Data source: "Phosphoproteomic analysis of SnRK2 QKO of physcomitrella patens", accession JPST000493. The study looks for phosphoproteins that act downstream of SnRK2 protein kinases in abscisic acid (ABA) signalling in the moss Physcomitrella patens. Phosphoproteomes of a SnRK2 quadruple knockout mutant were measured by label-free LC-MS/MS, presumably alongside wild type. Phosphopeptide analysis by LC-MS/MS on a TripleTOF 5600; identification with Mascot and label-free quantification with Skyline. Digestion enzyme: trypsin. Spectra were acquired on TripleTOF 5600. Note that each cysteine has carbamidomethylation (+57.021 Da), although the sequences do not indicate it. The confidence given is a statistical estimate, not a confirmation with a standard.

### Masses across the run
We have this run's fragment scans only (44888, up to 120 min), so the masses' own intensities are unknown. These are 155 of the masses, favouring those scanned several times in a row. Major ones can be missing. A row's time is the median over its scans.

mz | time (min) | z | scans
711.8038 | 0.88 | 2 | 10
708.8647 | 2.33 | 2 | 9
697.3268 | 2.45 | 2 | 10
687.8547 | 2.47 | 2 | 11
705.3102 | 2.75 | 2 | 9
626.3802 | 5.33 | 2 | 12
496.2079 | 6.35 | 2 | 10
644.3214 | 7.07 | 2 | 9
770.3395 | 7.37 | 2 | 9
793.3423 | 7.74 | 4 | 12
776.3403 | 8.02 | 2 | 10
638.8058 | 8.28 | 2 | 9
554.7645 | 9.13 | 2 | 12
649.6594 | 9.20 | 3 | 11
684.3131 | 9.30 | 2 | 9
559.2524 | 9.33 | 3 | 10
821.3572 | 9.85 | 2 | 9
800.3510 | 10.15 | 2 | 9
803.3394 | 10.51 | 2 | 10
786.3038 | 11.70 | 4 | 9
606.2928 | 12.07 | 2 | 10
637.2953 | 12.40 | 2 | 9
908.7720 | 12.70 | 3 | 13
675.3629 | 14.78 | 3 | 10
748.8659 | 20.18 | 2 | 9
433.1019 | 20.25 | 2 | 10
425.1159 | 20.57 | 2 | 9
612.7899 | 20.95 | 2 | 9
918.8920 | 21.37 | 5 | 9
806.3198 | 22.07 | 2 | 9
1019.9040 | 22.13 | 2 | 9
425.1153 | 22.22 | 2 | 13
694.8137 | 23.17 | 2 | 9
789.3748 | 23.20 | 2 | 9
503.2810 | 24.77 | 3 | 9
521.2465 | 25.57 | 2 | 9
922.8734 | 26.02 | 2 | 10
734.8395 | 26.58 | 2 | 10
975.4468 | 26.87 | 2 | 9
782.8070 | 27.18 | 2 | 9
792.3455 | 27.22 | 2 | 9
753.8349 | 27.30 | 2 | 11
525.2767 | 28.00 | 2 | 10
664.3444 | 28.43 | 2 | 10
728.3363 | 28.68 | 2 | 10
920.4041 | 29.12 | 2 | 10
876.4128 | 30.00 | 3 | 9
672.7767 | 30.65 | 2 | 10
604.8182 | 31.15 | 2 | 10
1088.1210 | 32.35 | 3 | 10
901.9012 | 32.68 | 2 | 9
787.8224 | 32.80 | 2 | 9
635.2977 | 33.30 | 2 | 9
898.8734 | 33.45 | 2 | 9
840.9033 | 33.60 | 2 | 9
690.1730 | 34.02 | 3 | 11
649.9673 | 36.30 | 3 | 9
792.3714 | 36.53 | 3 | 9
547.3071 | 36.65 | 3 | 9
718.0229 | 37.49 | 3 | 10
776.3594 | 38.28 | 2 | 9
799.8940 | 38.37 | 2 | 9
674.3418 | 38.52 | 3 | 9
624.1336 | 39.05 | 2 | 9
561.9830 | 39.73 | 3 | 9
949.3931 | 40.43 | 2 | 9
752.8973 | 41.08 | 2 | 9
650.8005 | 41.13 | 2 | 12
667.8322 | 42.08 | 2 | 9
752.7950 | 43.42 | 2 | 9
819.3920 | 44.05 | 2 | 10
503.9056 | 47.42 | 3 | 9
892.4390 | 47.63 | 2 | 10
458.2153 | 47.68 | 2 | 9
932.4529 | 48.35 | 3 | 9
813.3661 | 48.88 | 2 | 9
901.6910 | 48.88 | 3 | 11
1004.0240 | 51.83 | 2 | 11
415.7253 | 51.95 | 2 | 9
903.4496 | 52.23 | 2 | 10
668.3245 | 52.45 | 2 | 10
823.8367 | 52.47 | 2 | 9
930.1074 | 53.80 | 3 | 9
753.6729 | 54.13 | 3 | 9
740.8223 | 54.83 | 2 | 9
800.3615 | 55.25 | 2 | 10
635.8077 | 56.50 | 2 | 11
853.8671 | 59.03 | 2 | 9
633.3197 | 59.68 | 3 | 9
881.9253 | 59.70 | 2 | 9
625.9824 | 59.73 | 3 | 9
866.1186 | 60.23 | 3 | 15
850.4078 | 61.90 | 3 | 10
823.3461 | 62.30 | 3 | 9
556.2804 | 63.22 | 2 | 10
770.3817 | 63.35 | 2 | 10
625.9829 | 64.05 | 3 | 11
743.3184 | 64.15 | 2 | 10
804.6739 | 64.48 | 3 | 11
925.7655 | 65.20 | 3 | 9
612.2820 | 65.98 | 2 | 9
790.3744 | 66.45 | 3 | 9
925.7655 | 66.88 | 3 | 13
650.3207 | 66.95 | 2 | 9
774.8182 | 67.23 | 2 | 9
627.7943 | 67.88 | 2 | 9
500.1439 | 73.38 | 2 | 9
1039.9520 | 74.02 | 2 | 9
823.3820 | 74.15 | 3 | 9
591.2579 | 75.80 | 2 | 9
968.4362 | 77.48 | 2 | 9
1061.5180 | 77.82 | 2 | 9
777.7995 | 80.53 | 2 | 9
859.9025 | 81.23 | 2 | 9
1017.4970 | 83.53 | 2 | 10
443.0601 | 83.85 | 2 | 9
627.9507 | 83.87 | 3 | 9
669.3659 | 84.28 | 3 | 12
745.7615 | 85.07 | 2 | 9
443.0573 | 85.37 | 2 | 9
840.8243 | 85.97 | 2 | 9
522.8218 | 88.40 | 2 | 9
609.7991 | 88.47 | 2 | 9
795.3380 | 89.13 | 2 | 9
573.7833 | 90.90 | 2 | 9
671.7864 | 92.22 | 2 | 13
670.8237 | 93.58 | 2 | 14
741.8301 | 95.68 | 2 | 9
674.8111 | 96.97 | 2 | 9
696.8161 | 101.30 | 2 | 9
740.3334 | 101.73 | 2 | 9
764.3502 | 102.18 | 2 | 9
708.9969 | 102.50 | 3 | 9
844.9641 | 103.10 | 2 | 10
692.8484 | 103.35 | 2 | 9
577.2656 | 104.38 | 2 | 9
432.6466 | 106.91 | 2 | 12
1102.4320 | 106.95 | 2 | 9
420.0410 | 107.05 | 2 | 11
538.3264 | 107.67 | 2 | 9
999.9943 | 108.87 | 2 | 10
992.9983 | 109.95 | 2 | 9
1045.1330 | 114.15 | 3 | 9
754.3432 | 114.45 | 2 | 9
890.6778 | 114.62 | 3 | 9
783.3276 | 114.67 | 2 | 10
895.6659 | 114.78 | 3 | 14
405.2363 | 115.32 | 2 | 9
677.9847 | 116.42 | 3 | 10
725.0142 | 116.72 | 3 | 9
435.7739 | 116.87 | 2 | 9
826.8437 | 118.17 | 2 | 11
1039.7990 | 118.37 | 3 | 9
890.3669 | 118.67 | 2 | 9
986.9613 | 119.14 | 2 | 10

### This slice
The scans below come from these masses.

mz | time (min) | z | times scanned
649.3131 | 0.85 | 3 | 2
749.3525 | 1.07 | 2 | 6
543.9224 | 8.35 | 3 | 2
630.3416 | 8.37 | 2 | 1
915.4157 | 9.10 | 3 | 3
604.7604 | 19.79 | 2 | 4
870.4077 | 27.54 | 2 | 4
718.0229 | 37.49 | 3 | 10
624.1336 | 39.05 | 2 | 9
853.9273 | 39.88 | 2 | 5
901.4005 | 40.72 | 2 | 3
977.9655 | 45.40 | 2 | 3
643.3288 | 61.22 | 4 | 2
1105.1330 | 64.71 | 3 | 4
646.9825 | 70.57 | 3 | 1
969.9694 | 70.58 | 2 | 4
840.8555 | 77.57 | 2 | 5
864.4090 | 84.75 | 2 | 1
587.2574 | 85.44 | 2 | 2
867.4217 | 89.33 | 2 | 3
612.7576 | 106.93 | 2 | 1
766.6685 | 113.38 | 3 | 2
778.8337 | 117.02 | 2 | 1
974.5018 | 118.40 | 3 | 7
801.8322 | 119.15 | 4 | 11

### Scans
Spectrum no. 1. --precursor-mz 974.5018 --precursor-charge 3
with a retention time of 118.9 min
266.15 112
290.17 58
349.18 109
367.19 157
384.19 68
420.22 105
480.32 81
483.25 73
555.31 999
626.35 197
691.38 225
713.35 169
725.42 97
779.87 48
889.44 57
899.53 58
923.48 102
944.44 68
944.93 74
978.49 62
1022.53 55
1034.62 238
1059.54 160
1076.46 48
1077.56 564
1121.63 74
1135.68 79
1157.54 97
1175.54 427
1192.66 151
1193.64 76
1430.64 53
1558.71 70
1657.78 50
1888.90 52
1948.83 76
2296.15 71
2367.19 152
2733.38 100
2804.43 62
Assignment: VAS[+79.9663]PPTGVGETVPSAGAVETPIVVAPPATAV
Confidence: 70%
Other candidates: VASPPT[+79.9663]GVGETVPSAGAVETPIVVAPPATAV (confidence 15%); VASPPTGVGET[+79.9663]VPSAGAVETPIVVAPPATAV (confidence 5%)
The fragments leave the site open.
Fragment ions (first sequence):
| m/z | ion |
|---|---|
| 266.15 | internal APP |
| 290.17 | y3 |
| 384.19 | internal PSAGA |
| 480.32 | internal PIVVA |
| 483.25 | internal PSAGAV |
| 555.31 | y6 |
| 626.35 | y7 |
| 691.38 | b8-H3PO4 |
| 725.42 | y8 |
| 978.49 | b11-H3PO4 |
| 1034.62 | y11 |
| 1076.46 | b11 |
| 1077.56 | b12-H3PO4 |
| 1135.68 | y12 |
| 1157.54 | b12-H2O |
| 1175.54 | b12 |
| 1430.64 | b15 |
| 1558.71 | b17 |
| 1657.78 | b18 |
| 2296.15 | b24 |
| 2367.19 | b25 |
| 2733.38 | b29 |
| 2804.43 | b30 |

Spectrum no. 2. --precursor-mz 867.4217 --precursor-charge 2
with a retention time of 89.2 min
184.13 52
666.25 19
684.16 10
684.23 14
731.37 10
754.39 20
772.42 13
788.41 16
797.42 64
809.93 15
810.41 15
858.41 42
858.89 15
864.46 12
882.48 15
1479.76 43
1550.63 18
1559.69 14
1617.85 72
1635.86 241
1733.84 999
Assignment: SAERPILDRPT[+79.9663]GADR
Confidence: 45%
Other candidates: S[+79.9663]AERPILDRPTGADR (confidence 15%)
The fragments leave the site open.
Fragment ions (first sequence):
| m/z | ion |
|---|---|
| 731.37 | b14-H3PO4^2 |
| 754.39 | y7-H3PO4 |
| 858.41 | p-H2O^2 |
| 864.46 | b8-H2O |
| 882.48 | b8 |
| 1559.69 | b14 |
| 1733.84 | p |

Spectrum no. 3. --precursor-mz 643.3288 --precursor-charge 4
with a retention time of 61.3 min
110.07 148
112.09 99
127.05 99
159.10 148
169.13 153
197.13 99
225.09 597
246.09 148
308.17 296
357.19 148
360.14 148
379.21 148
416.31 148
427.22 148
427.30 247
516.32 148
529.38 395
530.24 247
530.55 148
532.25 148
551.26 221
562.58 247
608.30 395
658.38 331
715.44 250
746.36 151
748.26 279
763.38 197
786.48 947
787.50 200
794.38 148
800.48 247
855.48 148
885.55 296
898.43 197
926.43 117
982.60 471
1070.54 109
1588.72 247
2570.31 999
Assignment: SHS[+79.9663]IAGDLHGIHAPDPVAADILRK
Confidence: 80%
Other candidates: S[+79.9663]HSIAGDLHGIHAPDPVAADILRK (confidence 10%)
The fragments leave the site open.
Fragment ions (first sequence):
| m/z | ion |
|---|---|
| 112.09 | immonium R-NH3 |
| 529.38 | y4 |
| 530.24 | b15^3 |
| 562.58 | b16^3 |
| 715.44 | y6 |
| 748.26 | b7 |
| 763.38 | b8-H3PO4 |
| 786.48 | y7 |
| 794.38 | b16-H3PO4^2 |
| 855.48 | y16^2 |
| 885.55 | y8 |
| 982.60 | y9 |
| 1070.54 | b11-H3PO4 |

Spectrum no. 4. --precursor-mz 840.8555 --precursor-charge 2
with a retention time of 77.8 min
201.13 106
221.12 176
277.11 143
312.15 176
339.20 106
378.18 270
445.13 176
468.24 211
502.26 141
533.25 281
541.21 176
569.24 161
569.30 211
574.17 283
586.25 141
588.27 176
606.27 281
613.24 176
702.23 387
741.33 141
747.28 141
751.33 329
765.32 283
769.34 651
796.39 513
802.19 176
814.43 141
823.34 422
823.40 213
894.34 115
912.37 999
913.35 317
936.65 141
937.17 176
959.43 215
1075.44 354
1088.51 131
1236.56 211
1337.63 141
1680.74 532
Assignment: EVTFEYPIQETS[+79.9663]SA
Confidence: 45%
Other candidates: EVTFEYPIQETSS[+79.9663]A (confidence 40%)
The fragments leave the site open.
Fragment ions (first sequence):
| m/z | ion |
|---|---|
| 201.13 | a2 |
| 312.15 | b3-H2O |
| 445.13 | y4 |
| 468.24 | internal PIQE |
| 574.17 | y5 |
| 588.27 | b5-H2O |
| 606.27 | b5 |
| 702.23 | y6 |
| 751.33 | b6-H2O |
| 769.34 | b6 |
| 912.37 | y8 |
| 1075.44 | y9 |
| 1236.56 | b10 |
| 1337.63 | b11 |

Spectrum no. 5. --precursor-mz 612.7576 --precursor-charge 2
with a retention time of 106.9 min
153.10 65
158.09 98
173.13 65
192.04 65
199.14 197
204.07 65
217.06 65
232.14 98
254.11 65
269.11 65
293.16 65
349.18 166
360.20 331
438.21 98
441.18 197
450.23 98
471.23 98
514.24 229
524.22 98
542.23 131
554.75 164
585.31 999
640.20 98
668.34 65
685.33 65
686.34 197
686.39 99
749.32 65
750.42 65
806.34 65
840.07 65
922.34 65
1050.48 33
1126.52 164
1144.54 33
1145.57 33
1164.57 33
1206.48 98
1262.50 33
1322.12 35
Assignment: [-17.0265]-QLS[+79.9663]M[+15.9949]TPQGAGR
Confidence: 95%
Fragment ions:
| m/z | ion |
|---|---|
| 158.09 | y1-NH3 |
| 232.14 | y2 |
| 293.16 | y6^2 |
| 360.20 | y4 |
| 441.18 | b4-H3PO4 |
| 471.23 | y5-NH3 |
| 542.23 | b5-H3PO4 |
| 585.31 | y6 |
| 640.20 | b5 |
| 668.34 | y7-H2O |
| 922.34 | b8 |

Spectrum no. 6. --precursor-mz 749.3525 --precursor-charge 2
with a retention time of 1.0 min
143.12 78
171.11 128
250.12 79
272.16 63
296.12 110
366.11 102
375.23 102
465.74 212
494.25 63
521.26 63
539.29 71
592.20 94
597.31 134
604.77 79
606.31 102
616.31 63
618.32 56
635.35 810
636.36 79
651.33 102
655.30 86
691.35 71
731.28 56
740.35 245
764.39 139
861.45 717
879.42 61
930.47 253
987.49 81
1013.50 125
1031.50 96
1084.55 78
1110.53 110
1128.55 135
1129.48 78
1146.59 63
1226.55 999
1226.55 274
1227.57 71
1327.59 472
Assignment: AVTPTS[+79.9663]PEPYTVR
Confidence: 99%
Fragment ions:
| m/z | ion |
|---|---|
| 143.12 | a2 |
| 171.11 | b2 |
| 272.16 | b3 |
| 375.23 | y3 |
| 465.74 | y8-H3PO4^2 |
| 521.26 | y4-NH3 |
| 539.29 | b6-H3PO4 |
| 592.20 | internal PTS[+79.9663]PE |
| 604.77 | y10-H2O^2 |
| 618.32 | y5-NH3 |
| 635.35 | y5 |
| 655.30 | y11-H2O^2 |
| 740.35 | p-H2O^2 |
| 764.39 | y6 |
| 861.45 | y7 |
| 930.47 | y8-H3PO4 |
| 1031.50 | y9-H3PO4 |
| 1128.55 | y10-H3PO4 |
| 1129.48 | y9 |
| 1226.55 | y10 |
| 1327.59 | y11 |

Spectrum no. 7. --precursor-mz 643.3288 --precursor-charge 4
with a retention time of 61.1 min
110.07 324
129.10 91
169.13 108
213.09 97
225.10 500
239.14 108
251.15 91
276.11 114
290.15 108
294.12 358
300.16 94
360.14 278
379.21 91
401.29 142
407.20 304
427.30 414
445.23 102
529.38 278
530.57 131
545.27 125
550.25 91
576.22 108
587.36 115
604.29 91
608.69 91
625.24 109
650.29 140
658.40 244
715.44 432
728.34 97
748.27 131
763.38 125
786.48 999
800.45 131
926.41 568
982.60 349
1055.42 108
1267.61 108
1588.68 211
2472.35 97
Assignment: SHS[+79.9663]IAGDLHGIHAPDPVAADILRK
Confidence: 90%
Fragment ions:
| m/z | ion |
|---|---|
| 110.07 | immonium H |
| 225.10 | b2 |
| 251.15 | internal LH |
| 294.12 | b3-H3PO4 |
| 379.21 | internal GIHA |
| 407.20 | b4-H3PO4 |
| 445.23 | internal HGIH |
| 529.38 | y4 |
| 576.22 | b5 |
| 604.29 | b12-H3PO4^2 |
| 650.29 | b7-H3PO4 |
| 715.44 | y6 |
| 728.34 | b14-H2O^2 |
| 748.27 | b7 |
| 763.38 | b8-H3PO4 |
| 786.48 | y7 |
| 982.60 | y9 |
| 1055.42 | b10 |
| 1588.68 | b15 |

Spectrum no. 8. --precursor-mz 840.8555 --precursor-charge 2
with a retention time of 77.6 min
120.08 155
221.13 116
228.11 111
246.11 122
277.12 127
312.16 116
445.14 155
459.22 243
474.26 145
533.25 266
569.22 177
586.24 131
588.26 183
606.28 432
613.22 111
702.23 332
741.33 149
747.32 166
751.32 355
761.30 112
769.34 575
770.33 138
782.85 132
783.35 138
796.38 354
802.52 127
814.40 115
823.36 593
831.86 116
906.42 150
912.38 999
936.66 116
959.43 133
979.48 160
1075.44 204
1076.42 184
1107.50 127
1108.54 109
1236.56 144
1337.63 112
Assignment: EVTFEYPIQETSS[+79.9663]A
Confidence: 45%
Other candidates: EVTFEYPIQETS[+79.9663]SA (confidence 40%)
The fragments leave the site open.
Fragment ions (first sequence):
| m/z | ion |
|---|---|
| 120.08 | immonium F |
| 246.11 | y3-H3PO4 |
| 277.12 | internal FE |
| 312.16 | b3-H2O |
| 445.14 | y4 |
| 459.22 | b4-H2O |
| 588.26 | b5-H2O |
| 606.28 | b5 |
| 702.23 | y6 |
| 751.32 | b6-H2O |
| 769.34 | b6 |
| 814.40 | y8-H3PO4 |
| 831.86 | p-H2O^2 |
| 912.38 | y8 |
| 979.48 | b8 |
| 1075.44 | y9 |
| 1236.56 | b10 |
| 1337.63 | b11 |

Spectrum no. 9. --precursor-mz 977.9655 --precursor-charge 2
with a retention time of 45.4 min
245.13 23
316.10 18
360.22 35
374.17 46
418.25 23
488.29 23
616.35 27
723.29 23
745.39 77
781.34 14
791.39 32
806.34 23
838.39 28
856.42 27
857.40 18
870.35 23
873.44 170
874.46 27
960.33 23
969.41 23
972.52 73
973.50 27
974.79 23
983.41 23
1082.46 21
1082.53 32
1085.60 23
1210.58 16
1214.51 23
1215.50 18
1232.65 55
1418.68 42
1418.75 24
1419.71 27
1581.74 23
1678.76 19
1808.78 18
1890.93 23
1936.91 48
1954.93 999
Assignment: LMEYGEM[+15.9949]LVQEQQNVK
Confidence: 99%
Fragment ions:
| m/z | ion |
|---|---|
| 245.13 | b2 |
| 360.22 | y3 |
| 374.17 | b3 |
| 488.29 | y4 |
| 616.35 | y5 |
| 723.29 | b6 |
| 745.39 | y6 |
| 791.39 | y13^2 |
| 806.34 | b7-CH4SO |
| 856.42 | y7-NH3 |
| 870.35 | b7 |
| 873.44 | y7 |
| 972.52 | y8 |
| 983.41 | b8 |
| 1085.60 | y9 |
| 1232.65 | y10 |
| 1418.68 | y12 |
| 1581.74 | y13 |
| 1808.78 | b15 |
| 1954.93 | p |

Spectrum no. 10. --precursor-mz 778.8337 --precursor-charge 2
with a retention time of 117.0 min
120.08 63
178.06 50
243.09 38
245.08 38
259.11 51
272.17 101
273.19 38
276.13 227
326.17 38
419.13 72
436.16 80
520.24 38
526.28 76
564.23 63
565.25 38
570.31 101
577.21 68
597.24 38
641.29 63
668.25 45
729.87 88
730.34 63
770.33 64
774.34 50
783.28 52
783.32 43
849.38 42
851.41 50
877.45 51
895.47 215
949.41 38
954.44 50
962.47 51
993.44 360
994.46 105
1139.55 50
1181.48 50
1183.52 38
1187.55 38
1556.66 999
Assignment: FQCQPLDAGTS[+79.9663]PR
Confidence: 90%
Other candidates: FQCQPLDAGT[+79.9663]SPR (confidence 10%)
The fragments leave the site open.
Fragment ions (first sequence):
| m/z | ion |
|---|---|
| 120.08 | immonium F |
| 259.11 | b2-NH3 |
| 272.17 | y2 |
| 276.13 | b2 |
| 326.17 | internal PLD |
| 436.16 | b3 |
| 564.23 | b4 |
| 570.31 | y6-H3PO4 |
| 597.24 | y5 |
| 770.33 | p-NH3^2 |
| 895.47 | y9-H3PO4 |
| 993.44 | y9 |
| 1556.66 | p |

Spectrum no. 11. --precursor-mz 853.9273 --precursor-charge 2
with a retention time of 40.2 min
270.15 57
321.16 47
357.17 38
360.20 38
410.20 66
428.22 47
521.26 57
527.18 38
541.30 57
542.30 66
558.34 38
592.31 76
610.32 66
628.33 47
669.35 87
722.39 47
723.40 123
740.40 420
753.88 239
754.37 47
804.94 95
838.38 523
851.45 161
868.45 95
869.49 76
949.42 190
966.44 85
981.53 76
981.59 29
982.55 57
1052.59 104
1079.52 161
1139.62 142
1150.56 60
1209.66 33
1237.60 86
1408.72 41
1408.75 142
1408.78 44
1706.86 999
Assignment: SLPTASALQPTLS[+79.9663]QGR
Confidence: 80%
Other candidates: SLPTASALQPT[+79.9663]LSQGR (confidence 15%)
The fragments leave the site open.
Fragment ions (first sequence):
| m/z | ion |
|---|---|
| 270.15 | internal PTA |
| 360.20 | y3 |
| 541.30 | internal PTASAL |
| 542.30 | y5-H3PO4 |
| 610.32 | b7-H2O |
| 628.33 | b7 |
| 723.40 | b8-H2O |
| 740.40 | y7-H3PO4 |
| 753.88 | y14^2 |
| 804.94 | p-H3PO4^2 |
| 838.38 | y7 |
| 851.45 | b9-H2O |
| 868.45 | y8-H3PO4 |
| 869.49 | b9 |
| 949.42 | y8-NH3 |
| 966.44 | y8 |
| 981.53 | y9-H3PO4 |
| 1052.59 | y10-H3PO4 |
| 1079.52 | y9 |
| 1139.62 | y11-H3PO4 |
| 1150.56 | y10 |
| 1237.60 | y11 |
| 1408.75 | y14-H3PO4 |
| 1706.86 | p |

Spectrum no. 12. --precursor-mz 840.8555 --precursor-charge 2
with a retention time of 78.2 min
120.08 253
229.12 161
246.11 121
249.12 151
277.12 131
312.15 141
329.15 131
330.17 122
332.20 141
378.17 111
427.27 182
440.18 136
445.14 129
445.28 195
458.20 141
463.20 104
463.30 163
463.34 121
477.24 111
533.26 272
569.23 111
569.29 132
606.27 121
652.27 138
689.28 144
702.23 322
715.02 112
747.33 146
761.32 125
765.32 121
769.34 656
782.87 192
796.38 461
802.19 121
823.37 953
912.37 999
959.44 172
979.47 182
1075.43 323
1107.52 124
Assignment: EVTFEYPIQETS[+79.9663]SA
Confidence: 45%
Other candidates: EVTFEYPIQETSS[+79.9663]A (confidence 30%); EVTFEYPIQET[+79.9663]SSA (confidence 20%)
The fragments leave the site open.
Fragment ions (first sequence):
| m/z | ion |
|---|---|
| 120.08 | immonium F |
| 229.12 | b2 |
| 246.11 | y3-H3PO4 |
| 277.12 | internal FE |
| 312.15 | b3-H2O |
| 330.17 | b3 |
| 378.17 | internal TFE |
| 440.18 | internal FEY |
| 445.14 | y4 |
| 477.24 | b4 |
| 569.29 | internal PIQET |
| 606.27 | b5 |
| 702.23 | y6 |
| 769.34 | b6 |
| 912.37 | y8 |
| 979.47 | b8 |
| 1075.43 | y9 |
| 1107.52 | b9 |

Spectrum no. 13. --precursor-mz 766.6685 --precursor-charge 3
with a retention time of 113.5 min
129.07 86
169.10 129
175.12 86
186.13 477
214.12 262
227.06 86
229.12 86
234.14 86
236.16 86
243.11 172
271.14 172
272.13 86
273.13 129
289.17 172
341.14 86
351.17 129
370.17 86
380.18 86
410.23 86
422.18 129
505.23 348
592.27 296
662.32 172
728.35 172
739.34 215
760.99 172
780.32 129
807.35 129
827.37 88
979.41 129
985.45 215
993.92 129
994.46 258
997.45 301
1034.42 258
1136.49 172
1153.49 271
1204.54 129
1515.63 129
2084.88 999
Assignment: NVGANIVNHQSS[+79.9663]GNSFSSENR
Confidence: 40%
Other candidates: NVGANIVNHQS[+79.9663]SGNSFSSENR (confidence 25%); NVGANIVNHQSSGNS[+79.9663]FSSENR (confidence 25%)
The fragments leave the site open.
Fragment ions (first sequence):
| m/z | ion |
|---|---|
| 175.12 | y1 |
| 186.13 | a2 |
| 214.12 | b2 |
| 271.14 | b3 |
| 272.13 | y2-NH3 |
| 351.17 | internal VNH |
| 370.17 | y6^2 |
| 505.23 | y4 |
| 592.27 | y5 |
| 739.34 | y6 |
| 760.99 | p-NH3^3 |
| 780.32 | b15^2 |
| 979.41 | y9-H2O |
| 997.45 | y9 |
| 1034.42 | y19-NH3^2 |
| 1153.49 | y11-H3PO4 |
| 2084.88 | y19 |

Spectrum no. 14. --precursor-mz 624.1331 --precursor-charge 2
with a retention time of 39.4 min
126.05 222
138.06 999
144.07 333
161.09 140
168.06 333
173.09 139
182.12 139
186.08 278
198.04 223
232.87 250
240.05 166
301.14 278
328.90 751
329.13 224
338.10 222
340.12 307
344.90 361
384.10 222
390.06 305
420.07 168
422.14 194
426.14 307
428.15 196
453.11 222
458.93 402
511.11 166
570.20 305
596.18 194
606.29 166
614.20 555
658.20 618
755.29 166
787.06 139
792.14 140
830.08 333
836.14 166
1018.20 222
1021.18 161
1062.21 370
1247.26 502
Assignment: unassigned

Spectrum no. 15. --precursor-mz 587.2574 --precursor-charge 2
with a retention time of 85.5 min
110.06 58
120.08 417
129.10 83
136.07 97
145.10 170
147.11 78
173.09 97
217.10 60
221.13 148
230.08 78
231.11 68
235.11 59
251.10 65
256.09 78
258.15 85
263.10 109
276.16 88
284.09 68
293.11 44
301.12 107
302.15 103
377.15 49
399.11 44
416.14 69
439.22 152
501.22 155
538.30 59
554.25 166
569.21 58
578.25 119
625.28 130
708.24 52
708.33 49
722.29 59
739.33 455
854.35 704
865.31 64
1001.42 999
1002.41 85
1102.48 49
Assignment: ATFDNADYEK
Confidence: 99%
Fragment ions:
| m/z | ion |
|---|---|
| 120.08 | immonium F |
| 145.10 | a2 |
| 147.11 | y1 |
| 173.09 | b2 |
| 230.08 | internal DN |
| 235.11 | internal FD-CO |
| 258.15 | y2-H2O |
| 263.10 | internal FD |
| 276.16 | y2 |
| 293.11 | internal YE |
| 301.12 | internal DNA |
| 302.15 | b3-H2O |
| 377.15 | internal FDN |
| 416.14 | internal DNAD |
| 439.22 | y3 |
| 501.22 | y8^2 |
| 554.25 | y4 |
| 578.25 | p-H2O^2 |
| 625.28 | y5 |
| 722.29 | y6-NH3 |
| 739.33 | y6 |
| 854.35 | y7 |
| 1001.42 | y8 |
| 1102.48 | y9 |

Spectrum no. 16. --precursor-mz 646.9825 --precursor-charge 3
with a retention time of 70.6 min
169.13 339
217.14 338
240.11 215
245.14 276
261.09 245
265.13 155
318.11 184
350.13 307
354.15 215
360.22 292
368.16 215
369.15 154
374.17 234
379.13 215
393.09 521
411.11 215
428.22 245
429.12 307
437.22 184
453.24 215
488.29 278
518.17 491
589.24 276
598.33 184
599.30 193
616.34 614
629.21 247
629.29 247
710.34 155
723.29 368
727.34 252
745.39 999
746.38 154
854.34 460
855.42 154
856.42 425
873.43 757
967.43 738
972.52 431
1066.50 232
Relative to scan 9, this peptide measures about 15.99 Da lighter. Recurring here: that scan's b6, y3, y4, y5, y6, y7 and y8. Shifted by that mass: that scan's b8 to 967.43.
Assignment: LMEYGEMLVQEQQNVK
Confidence: 99%
Fragment ions:
| m/z | ion |
|---|---|
| 217.14 | a2 |
| 318.11 | internal GEM |
| 350.13 | internal EYG |
| 360.22 | y3 |
| 428.22 | y7-H2O^2 |
| 437.22 | y7^2 |
| 488.29 | y4 |
| 616.34 | y5 |
| 723.29 | b6 |
| 745.39 | y6 |
| 854.34 | b7 |
| 855.42 | y7-H2O |
| 856.42 | y7-NH3 |
| 873.43 | y7 |
| 967.43 | b8 |
| 972.52 | y8 |
| 1066.50 | b9 |

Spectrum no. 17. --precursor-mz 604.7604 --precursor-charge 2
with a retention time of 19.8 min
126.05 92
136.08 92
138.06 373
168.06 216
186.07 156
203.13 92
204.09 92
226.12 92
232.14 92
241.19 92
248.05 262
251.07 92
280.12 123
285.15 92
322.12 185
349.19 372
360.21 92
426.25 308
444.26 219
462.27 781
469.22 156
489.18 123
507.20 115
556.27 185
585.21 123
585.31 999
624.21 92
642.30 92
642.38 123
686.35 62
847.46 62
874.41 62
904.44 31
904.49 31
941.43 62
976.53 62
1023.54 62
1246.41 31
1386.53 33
Compared with scan 5, this peptide measures about 15.99 Da lighter. The peaks in common include that scan's y2 and y6. Shifted by that mass: scan 5's b5 to 624.21.
Assignment: [-17.0265]-QLS[+79.9663]MTPQGAGR
Confidence: 80%
Other candidates: [-17.0265]-QLSMT[+79.9663]PQGAGR (confidence 10%)
The fragments leave the site open.
Fragment ions (first sequence):
| m/z | ion |
|---|---|
| 232.14 | y2 |
| 585.31 | y6 |
| 624.21 | b5 |
| 686.35 | y7 |

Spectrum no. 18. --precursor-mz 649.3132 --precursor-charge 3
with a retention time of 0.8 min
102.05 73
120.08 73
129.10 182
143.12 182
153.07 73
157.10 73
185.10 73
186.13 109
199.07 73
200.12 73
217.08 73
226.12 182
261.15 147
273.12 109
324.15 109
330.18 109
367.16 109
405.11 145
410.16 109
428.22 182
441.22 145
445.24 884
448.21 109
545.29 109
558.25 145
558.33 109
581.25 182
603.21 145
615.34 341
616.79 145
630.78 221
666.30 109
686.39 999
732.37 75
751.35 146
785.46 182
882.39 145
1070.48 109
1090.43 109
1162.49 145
Assignment: GKDECGIESNAVAGLPSNK
Confidence: 90%
Fragment ions:
| m/z | ion |
|---|---|
| 129.10 | y1-H2O |
| 217.08 | internal ES |
| 330.18 | y3-H2O |
| 405.11 | internal DEC |
| 428.22 | y4-NH3 |
| 445.24 | y4 |
| 558.33 | y5 |
| 581.25 | b11^2 |
| 615.34 | y6 |
| 630.78 | b12^2 |
| 666.30 | b13^2 |
| 686.39 | y7 |
| 751.35 | b15^2 |
| 785.46 | y8 |
| 1090.43 | b10 |

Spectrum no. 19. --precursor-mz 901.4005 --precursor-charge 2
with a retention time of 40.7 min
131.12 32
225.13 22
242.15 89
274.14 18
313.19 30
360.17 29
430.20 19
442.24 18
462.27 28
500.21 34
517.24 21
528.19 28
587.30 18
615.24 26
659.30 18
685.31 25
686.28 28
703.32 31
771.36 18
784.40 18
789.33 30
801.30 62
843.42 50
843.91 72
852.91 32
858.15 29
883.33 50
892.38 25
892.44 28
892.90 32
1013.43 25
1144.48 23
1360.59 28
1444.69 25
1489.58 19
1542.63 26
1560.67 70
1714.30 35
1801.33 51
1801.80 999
Assignment: LQAETDMIVDADKS[+79.9663]SV
Confidence: 55%
Other candidates: LQAETDMIVDADKSS[+79.9663]V (confidence 45%)
The fragments leave the site open.
Fragment ions (first sequence):
| m/z | ion |
|---|---|
| 242.15 | b2 |
| 274.14 | y3-H3PO4 |
| 313.19 | b3 |
| 500.21 | y4 |
| 615.24 | y5 |
| 686.28 | y6 |
| 703.32 | y7-H3PO4 |
| 789.33 | b7 |
| 801.30 | y7 |
| 883.33 | y8-NH3 |
| 892.90 | p-NH3^2 |
| 1013.43 | y9 |
| 1144.48 | y10 |
| 1360.59 | y12 |
| 1542.63 | y14-H2O |
| 1560.67 | y14 |
| 1801.80 | p |

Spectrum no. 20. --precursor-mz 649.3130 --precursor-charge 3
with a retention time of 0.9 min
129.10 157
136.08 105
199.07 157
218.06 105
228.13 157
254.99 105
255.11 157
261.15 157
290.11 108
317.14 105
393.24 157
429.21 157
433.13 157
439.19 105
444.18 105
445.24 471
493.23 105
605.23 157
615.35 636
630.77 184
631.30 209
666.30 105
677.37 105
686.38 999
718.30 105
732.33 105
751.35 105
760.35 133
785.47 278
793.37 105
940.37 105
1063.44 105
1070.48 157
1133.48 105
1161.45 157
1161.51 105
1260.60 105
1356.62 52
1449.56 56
Same precursor as scan 18 and at about the same time. Shared peaks include that scan's b12^2, b13^2, b15^2, y4, y6 and y7.
Assignment: GKDECGIESNAVAGLPSNK
Confidence: 60%
Fragment ions:
| m/z | ion |
|---|---|
| 129.10 | y1-H2O |
| 261.15 | y2 |
| 445.24 | y4 |
| 615.35 | y6 |
| 630.77 | b12^2 |
| 666.30 | b13^2 |
| 686.38 | y7 |
| 751.35 | b15^2 |

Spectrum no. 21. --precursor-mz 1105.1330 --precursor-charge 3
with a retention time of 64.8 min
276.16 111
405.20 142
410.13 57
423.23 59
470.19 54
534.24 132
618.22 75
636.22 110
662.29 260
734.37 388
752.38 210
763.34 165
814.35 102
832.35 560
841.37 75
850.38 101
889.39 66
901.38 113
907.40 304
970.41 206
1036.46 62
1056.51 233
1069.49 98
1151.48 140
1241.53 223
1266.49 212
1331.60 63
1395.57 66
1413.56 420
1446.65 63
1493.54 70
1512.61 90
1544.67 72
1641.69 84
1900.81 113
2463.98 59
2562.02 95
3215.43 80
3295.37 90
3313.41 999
Assignment: EVT[+79.9663]PEPVPENEATAQEVFDDEGSTGAEEEK
Confidence: 99%
Fragment ions:
| m/z | ion |
|---|---|
| 276.16 | y2 |
| 405.20 | y3 |
| 410.13 | b3 |
| 470.19 | internal PENE |
| 534.24 | y4 |
| 618.22 | b5-H2O |
| 636.22 | b5 |
| 662.29 | y6 |
| 734.37 | b7-H3PO4 |
| 763.34 | y7 |
| 814.35 | b7-H2O |
| 832.35 | b7 |
| 850.38 | y8 |
| 889.39 | y9-H2O |
| 907.40 | y9 |
| 1036.46 | y10 |
| 1151.48 | y11 |
| 1241.53 | y23^2 |
| 1266.49 | y12 |
| 1395.57 | y13-H2O |
| 1413.56 | y13 |
| 1446.65 | b14-H3PO4 |
| 1512.61 | y14 |
| 1544.67 | b14 |
| 1641.69 | y15 |
| 1900.81 | b17 |
| 2463.98 | b22 |

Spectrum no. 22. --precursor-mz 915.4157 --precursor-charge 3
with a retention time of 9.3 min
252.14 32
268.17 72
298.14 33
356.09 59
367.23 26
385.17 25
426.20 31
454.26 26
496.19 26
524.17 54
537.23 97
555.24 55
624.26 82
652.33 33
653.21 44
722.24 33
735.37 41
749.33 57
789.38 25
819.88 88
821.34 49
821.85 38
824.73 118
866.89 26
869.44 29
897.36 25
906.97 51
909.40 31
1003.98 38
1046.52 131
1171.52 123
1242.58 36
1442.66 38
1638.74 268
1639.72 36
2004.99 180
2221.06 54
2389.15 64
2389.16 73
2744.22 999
Assignment: S[+79.9663]STPAESPAVVPVAEAPSHTPTSDSDK
Confidence: 35%
Other candidates: SST[+79.9663]PAESPAVVPVAEAPSHTPTSDSDK (confidence 30%); SS[+79.9663]TPAESPAVVPVAEAPSHTPTSDSDK (confidence 25%)
The fragments leave the site open.
Fragment ions (first sequence):
| m/z | ion |
|---|---|
| 268.17 | internal PAV |
| 298.14 | internal PAE |
| 356.09 | b3 |
| 367.23 | internal PAVV |
| 385.17 | internal PAES |
| 426.20 | b5-H3PO4 |
| 524.17 | b5 |
| 555.24 | b6-H3PO4 |
| 653.21 | b6 |
| 722.24 | b7-H2O |
| 749.33 | y7 |
| 819.88 | y16^2 |
| 909.40 | p-H2O^3 |
| 1046.52 | y21^2 |
| 1171.52 | y11 |
| 1242.58 | y12 |
| 1442.66 | y14 |
| 1638.74 | y16 |
| 2004.99 | y20 |
| 2221.06 | y22 |
| 2389.16 | y24 |
| 2744.22 | p |

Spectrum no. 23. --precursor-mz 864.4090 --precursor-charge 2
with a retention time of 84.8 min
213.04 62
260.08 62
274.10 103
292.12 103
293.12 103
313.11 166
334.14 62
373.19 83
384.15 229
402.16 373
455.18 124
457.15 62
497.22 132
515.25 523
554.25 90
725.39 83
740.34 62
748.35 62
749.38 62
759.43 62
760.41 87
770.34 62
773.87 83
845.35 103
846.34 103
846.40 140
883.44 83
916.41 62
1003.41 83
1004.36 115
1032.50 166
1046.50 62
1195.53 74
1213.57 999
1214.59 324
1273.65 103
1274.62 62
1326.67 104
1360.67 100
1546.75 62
Assignment: DNTALPISAYQVSGEY
Confidence: 99%
Fragment ions:
| m/z | ion |
|---|---|
| 274.10 | internal SGE |
| 293.12 | y2-H2O |
| 313.11 | b3-H2O |
| 384.15 | b4-H2O |
| 402.16 | b4 |
| 455.18 | y4 |
| 515.25 | b5 |
| 554.25 | y5 |
| 725.39 | b7 |
| 845.35 | y7 |
| 883.44 | b9 |
| 916.41 | y8 |
| 1046.50 | b10 |
| 1213.57 | y11 |
| 1273.65 | b12 |
| 1326.67 | y12 |
| 1360.67 | b13 |
| 1546.75 | b15 |

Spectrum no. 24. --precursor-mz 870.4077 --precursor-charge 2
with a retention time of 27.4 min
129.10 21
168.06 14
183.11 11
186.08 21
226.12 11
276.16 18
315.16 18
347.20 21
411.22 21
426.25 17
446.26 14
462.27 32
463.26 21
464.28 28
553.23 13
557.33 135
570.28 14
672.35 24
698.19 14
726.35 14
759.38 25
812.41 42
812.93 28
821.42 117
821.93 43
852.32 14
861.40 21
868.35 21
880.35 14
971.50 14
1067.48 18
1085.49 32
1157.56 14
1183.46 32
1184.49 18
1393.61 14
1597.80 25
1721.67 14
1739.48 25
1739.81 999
Assignment: KATS[+79.9663]DEGVLSDPLAEK
Confidence: 60%
Other candidates: KAT[+79.9663]SDEGVLSDPLAEK (confidence 25%)
The fragments leave the site open.
Fragment ions (first sequence):
| m/z | ion |
|---|---|
| 183.11 | b2-NH3 |
| 347.20 | y3 |
| 557.33 | y5 |
| 672.35 | y6 |
| 759.38 | y7 |
| 821.42 | p-H3PO4^2 |
| 861.40 | p-H2O^2 |
| 868.35 | b8 |
| 1085.49 | b11-H3PO4 |
| 1393.61 | b13 |
| 1739.81 | p |

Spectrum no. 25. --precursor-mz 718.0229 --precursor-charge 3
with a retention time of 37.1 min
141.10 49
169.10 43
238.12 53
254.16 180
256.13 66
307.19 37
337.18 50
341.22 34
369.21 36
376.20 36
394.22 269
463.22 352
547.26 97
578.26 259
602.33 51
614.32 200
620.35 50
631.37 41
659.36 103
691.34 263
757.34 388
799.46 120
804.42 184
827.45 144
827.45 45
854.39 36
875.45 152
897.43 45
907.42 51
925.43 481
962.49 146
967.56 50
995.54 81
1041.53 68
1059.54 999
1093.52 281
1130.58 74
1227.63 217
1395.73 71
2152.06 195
Assignment: RPAS[+79.9663]PPAPAPAPSALLDSSNR
Confidence: 99%
Fragment ions:
| m/z | ion |
|---|---|
| 169.10 | internal PA |
| 238.12 | internal APS-H2O |
| 254.16 | b2 |
| 256.13 | internal APS |
| 307.19 | b3-H2O |
| 337.18 | internal PAPA |
| 369.21 | internal PSAL |
| 376.20 | y3 |
| 394.22 | b4-H3PO4 |
| 463.22 | y4 |
| 547.26 | b11^2 |
| 578.26 | y5 |
| 614.32 | y12^2 |
| 659.36 | b7-H3PO4 |
| 691.34 | y6 |
| 757.34 | b7 |
| 804.42 | y7 |
| 827.45 | b9-H3PO4 |
| 854.39 | b8 |
| 875.45 | y8 |
| 897.43 | a9 |
| 907.42 | b9-H2O |
| 925.43 | b9 |
| 962.49 | y9 |
| 995.54 | b11-H3PO4 |
| 1041.53 | y10-H2O |
| 1059.54 | y10 |
| 1093.52 | b11 |
| 1130.58 | y11 |
| 1227.63 | y12 |
| 1395.73 | y14 |
| 2152.06 | p |

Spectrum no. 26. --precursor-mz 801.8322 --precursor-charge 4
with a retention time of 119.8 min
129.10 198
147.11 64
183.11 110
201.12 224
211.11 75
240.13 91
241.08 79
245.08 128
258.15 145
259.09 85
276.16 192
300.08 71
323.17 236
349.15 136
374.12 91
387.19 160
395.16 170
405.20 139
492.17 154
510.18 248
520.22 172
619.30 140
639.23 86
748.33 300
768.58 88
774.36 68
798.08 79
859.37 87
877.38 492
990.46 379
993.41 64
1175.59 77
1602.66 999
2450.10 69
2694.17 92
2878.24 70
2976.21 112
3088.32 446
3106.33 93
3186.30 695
Assignment: ELDDLELSNGDGTNEIQEQECS[+79.9663]LGDSEK
Confidence: 45%
Other candidates: ELDDLELSNGDGTNEIQEQECSLGDS[+79.9663]EK (confidence 15%)
The fragments leave the site open.
Fragment ions (first sequence):
| m/z | ion |
|---|---|
| 129.10 | y1-H2O |
| 147.11 | y1 |
| 258.15 | y2-H2O |
| 276.16 | y2 |
| 877.38 | y8-H3PO4 |
| 993.41 | y17-H2O^2 |
| 1602.66 | b15 |

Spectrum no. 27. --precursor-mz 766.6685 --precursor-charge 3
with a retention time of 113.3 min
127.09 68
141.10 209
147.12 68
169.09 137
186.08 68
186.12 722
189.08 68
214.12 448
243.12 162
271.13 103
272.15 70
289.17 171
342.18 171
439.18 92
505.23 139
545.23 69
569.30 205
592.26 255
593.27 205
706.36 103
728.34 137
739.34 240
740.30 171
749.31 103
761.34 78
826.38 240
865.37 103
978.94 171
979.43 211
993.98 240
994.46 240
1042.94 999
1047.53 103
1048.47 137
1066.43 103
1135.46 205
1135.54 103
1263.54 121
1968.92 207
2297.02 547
Assignment: NVGANIVNHQSS[+79.9663]GNSFSSENR
Confidence: 40%
Other candidates: NVGANIVNHQSSGNS[+79.9663]FSSENR (confidence 25%); NVGANIVNHQS[+79.9663]SGNSFSSENR (confidence 25%)
The fragments leave the site open.
Fragment ions (first sequence):
| m/z | ion |
|---|---|
| 186.12 | a2 |
| 214.12 | b2 |
| 342.18 | b4 |
| 505.23 | y4 |
| 569.30 | b6 |
| 592.26 | y5 |
| 739.34 | y6 |
| 826.38 | y7 |
| 865.37 | y15^2 |
| 979.43 | y9-H2O |
| 1042.94 | y19^2 |
| 1047.53 | b10 |
| 1066.43 | y10-H3PO4 |

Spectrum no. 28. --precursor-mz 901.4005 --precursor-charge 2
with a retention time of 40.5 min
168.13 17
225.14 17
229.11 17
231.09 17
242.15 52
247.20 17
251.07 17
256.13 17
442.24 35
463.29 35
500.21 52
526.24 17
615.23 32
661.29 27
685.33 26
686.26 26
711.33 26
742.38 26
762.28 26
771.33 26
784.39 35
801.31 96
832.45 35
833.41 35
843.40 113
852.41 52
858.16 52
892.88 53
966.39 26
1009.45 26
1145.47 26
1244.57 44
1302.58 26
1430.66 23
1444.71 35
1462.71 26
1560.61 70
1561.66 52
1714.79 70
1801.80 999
Assignment: LQAETDMIVDADKS[+79.9663]SV
Confidence: 45%
Other candidates: LQAETDMIVDADKSS[+79.9663]V (confidence 45%)
The fragments leave the site open.
Fragment ions (first sequence):
| m/z | ion |
|---|---|
| 242.15 | b2 |
| 500.21 | y4 |
| 526.24 | b5-NH3 |
| 615.23 | y5 |
| 686.26 | y6 |
| 771.33 | b7-H2O |
| 801.31 | y7 |
| 852.41 | p-H3PO4^2 |
| 892.88 | p-NH3^2 |
| 1302.58 | b12 |
| 1430.66 | b13 |
| 1560.61 | y14 |

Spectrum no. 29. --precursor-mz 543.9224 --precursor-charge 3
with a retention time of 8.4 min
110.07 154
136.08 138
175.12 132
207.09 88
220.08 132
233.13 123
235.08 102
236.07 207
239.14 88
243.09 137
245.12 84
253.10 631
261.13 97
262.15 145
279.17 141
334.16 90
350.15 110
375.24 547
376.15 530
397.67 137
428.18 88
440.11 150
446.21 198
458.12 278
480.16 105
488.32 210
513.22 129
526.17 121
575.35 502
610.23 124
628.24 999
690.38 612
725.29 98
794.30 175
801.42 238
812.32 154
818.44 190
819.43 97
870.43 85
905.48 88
Assignment: DHPYDPSQDSILSR
Confidence: 99%
Fragment ions:
| m/z | ion |
|---|---|
| 110.07 | immonium H |
| 175.12 | y1 |
| 235.08 | b2-H2O |
| 245.12 | y2-NH3 |
| 253.10 | b2 |
| 261.13 | internal PY |
| 262.15 | y2 |
| 279.17 | y5-H2O^2 |
| 350.15 | b3 |
| 375.24 | y3 |
| 376.15 | internal PYD |
| 488.32 | y4 |
| 575.35 | y5 |
| 610.23 | b5-H2O |
| 628.24 | b5 |
| 690.38 | y6 |
| 725.29 | b6 |
| 794.30 | b7-H2O |
| 801.42 | y7-NH3 |
| 812.32 | b7 |
| 818.44 | y7 |
| 905.48 | y8 |

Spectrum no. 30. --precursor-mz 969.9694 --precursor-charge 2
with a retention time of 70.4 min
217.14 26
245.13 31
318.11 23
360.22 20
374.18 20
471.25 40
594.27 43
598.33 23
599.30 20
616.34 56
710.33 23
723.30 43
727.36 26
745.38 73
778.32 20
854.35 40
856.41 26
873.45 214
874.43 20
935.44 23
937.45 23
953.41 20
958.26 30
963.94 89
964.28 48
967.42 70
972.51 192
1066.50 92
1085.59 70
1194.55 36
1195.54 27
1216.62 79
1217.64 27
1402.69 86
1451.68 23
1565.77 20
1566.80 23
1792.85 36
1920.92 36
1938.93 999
The same neutral mass as scan 16, at another charge and at about the same time. The peaks in common include scan 16's b7, b8, b9, y3, y5, y6, y7 and y8.
Assignment: LMEYGEMLVQEQQNVK
Confidence: 99%
Fragment ions:
| m/z | ion |
|---|---|
| 217.14 | a2 |
| 245.13 | b2 |
| 318.11 | internal GEM |
| 360.22 | y3 |
| 374.18 | b3 |
| 471.25 | y4-NH3 |
| 594.27 | b5 |
| 599.30 | y5-NH3 |
| 616.34 | y5 |
| 723.30 | b6 |
| 727.36 | y6-H2O |
| 745.38 | y6 |
| 854.35 | b7 |
| 856.41 | y7-NH3 |
| 873.45 | y7 |
| 967.42 | b8 |
| 972.51 | y8 |
| 1066.50 | b9 |
| 1085.59 | y9 |
| 1194.55 | b10 |
| 1216.62 | y10 |
| 1402.69 | y12 |
| 1451.68 | b12 |
| 1565.77 | y13 |
| 1792.85 | b15 |
| 1938.93 | p |

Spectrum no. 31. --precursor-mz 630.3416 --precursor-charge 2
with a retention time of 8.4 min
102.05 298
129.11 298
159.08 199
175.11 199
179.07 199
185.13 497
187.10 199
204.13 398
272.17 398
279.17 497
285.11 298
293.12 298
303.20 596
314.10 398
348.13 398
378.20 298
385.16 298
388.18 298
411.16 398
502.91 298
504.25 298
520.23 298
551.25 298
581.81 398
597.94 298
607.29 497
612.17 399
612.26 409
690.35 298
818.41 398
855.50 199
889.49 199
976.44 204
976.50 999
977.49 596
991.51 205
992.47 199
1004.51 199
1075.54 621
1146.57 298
Assignment: IAVSAQNSWVGK
Confidence: 99%
Fragment ions:
| m/z | ion |
|---|---|
| 185.13 | b2 |
| 204.13 | y2 |
| 303.20 | y3 |
| 690.35 | y6 |
| 818.41 | y7 |
| 976.50 | y9 |
| 1075.54 | y10 |
| 1146.57 | y11 |

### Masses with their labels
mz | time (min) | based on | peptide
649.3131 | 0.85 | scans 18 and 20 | GKDECGIESNAVAGLPSNK
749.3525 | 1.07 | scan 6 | AVTPTS[+79.9663]PEPYTVR
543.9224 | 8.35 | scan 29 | DHPYDPSQDSILSR
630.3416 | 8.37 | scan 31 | IAVSAQNSWVGK
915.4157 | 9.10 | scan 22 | S[+79.9663]STPAESPAVVPVAEAPSHTPTSDSDK (site uncertain)
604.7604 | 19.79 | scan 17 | [-17.0265]-QLS[+79.9663]MTPQGAGR (site uncertain)
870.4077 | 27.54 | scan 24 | KATS[+79.9663]DEGVLSDPLAEK (site uncertain)
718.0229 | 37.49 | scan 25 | RPAS[+79.9663]PPAPAPAPSALLDSSNR
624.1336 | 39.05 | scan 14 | no label
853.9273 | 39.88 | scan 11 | SLPTASALQPTLS[+79.9663]QGR (site uncertain)
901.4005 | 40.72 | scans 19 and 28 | LQAETDMIVDADKS[+79.9663]SV (site uncertain)
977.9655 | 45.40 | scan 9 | LMEYGEM[+15.9949]LVQEQQNVK
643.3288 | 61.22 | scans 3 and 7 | SHS[+79.9663]IAGDLHGIHAPDPVAADILRK
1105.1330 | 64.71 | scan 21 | EVT[+79.9663]PEPVPENEATAQEVFDDEGSTGAEEEK
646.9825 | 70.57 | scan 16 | LMEYGEMLVQEQQNVK
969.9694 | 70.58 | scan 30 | LMEYGEMLVQEQQNVK
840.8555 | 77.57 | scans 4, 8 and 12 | EVTFEYPIQETS[+79.9663]SA (site uncertain)
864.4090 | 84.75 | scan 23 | DNTALPISAYQVSGEY
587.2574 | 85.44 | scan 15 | ATFDNADYEK
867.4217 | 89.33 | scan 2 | SAERPILDRPT[+79.9663]GADR (only a guess)
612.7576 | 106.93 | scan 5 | [-17.0265]-QLS[+79.9663]M[+15.9949]TPQGAGR
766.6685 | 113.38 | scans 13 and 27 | NVGANIVNHQSS[+79.9663]GNSFSSENR (site uncertain)
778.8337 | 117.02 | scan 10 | FQCQPLDAGTS[+79.9663]PR (site uncertain)
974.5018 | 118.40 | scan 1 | VAS[+79.9663]PPTGVGETVPSAGAVETPIVVAPPATAV (site uncertain)
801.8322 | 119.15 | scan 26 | ELDDLELSNGDGTNEIQEQECS[+79.9663]LGDSEK (only a guess)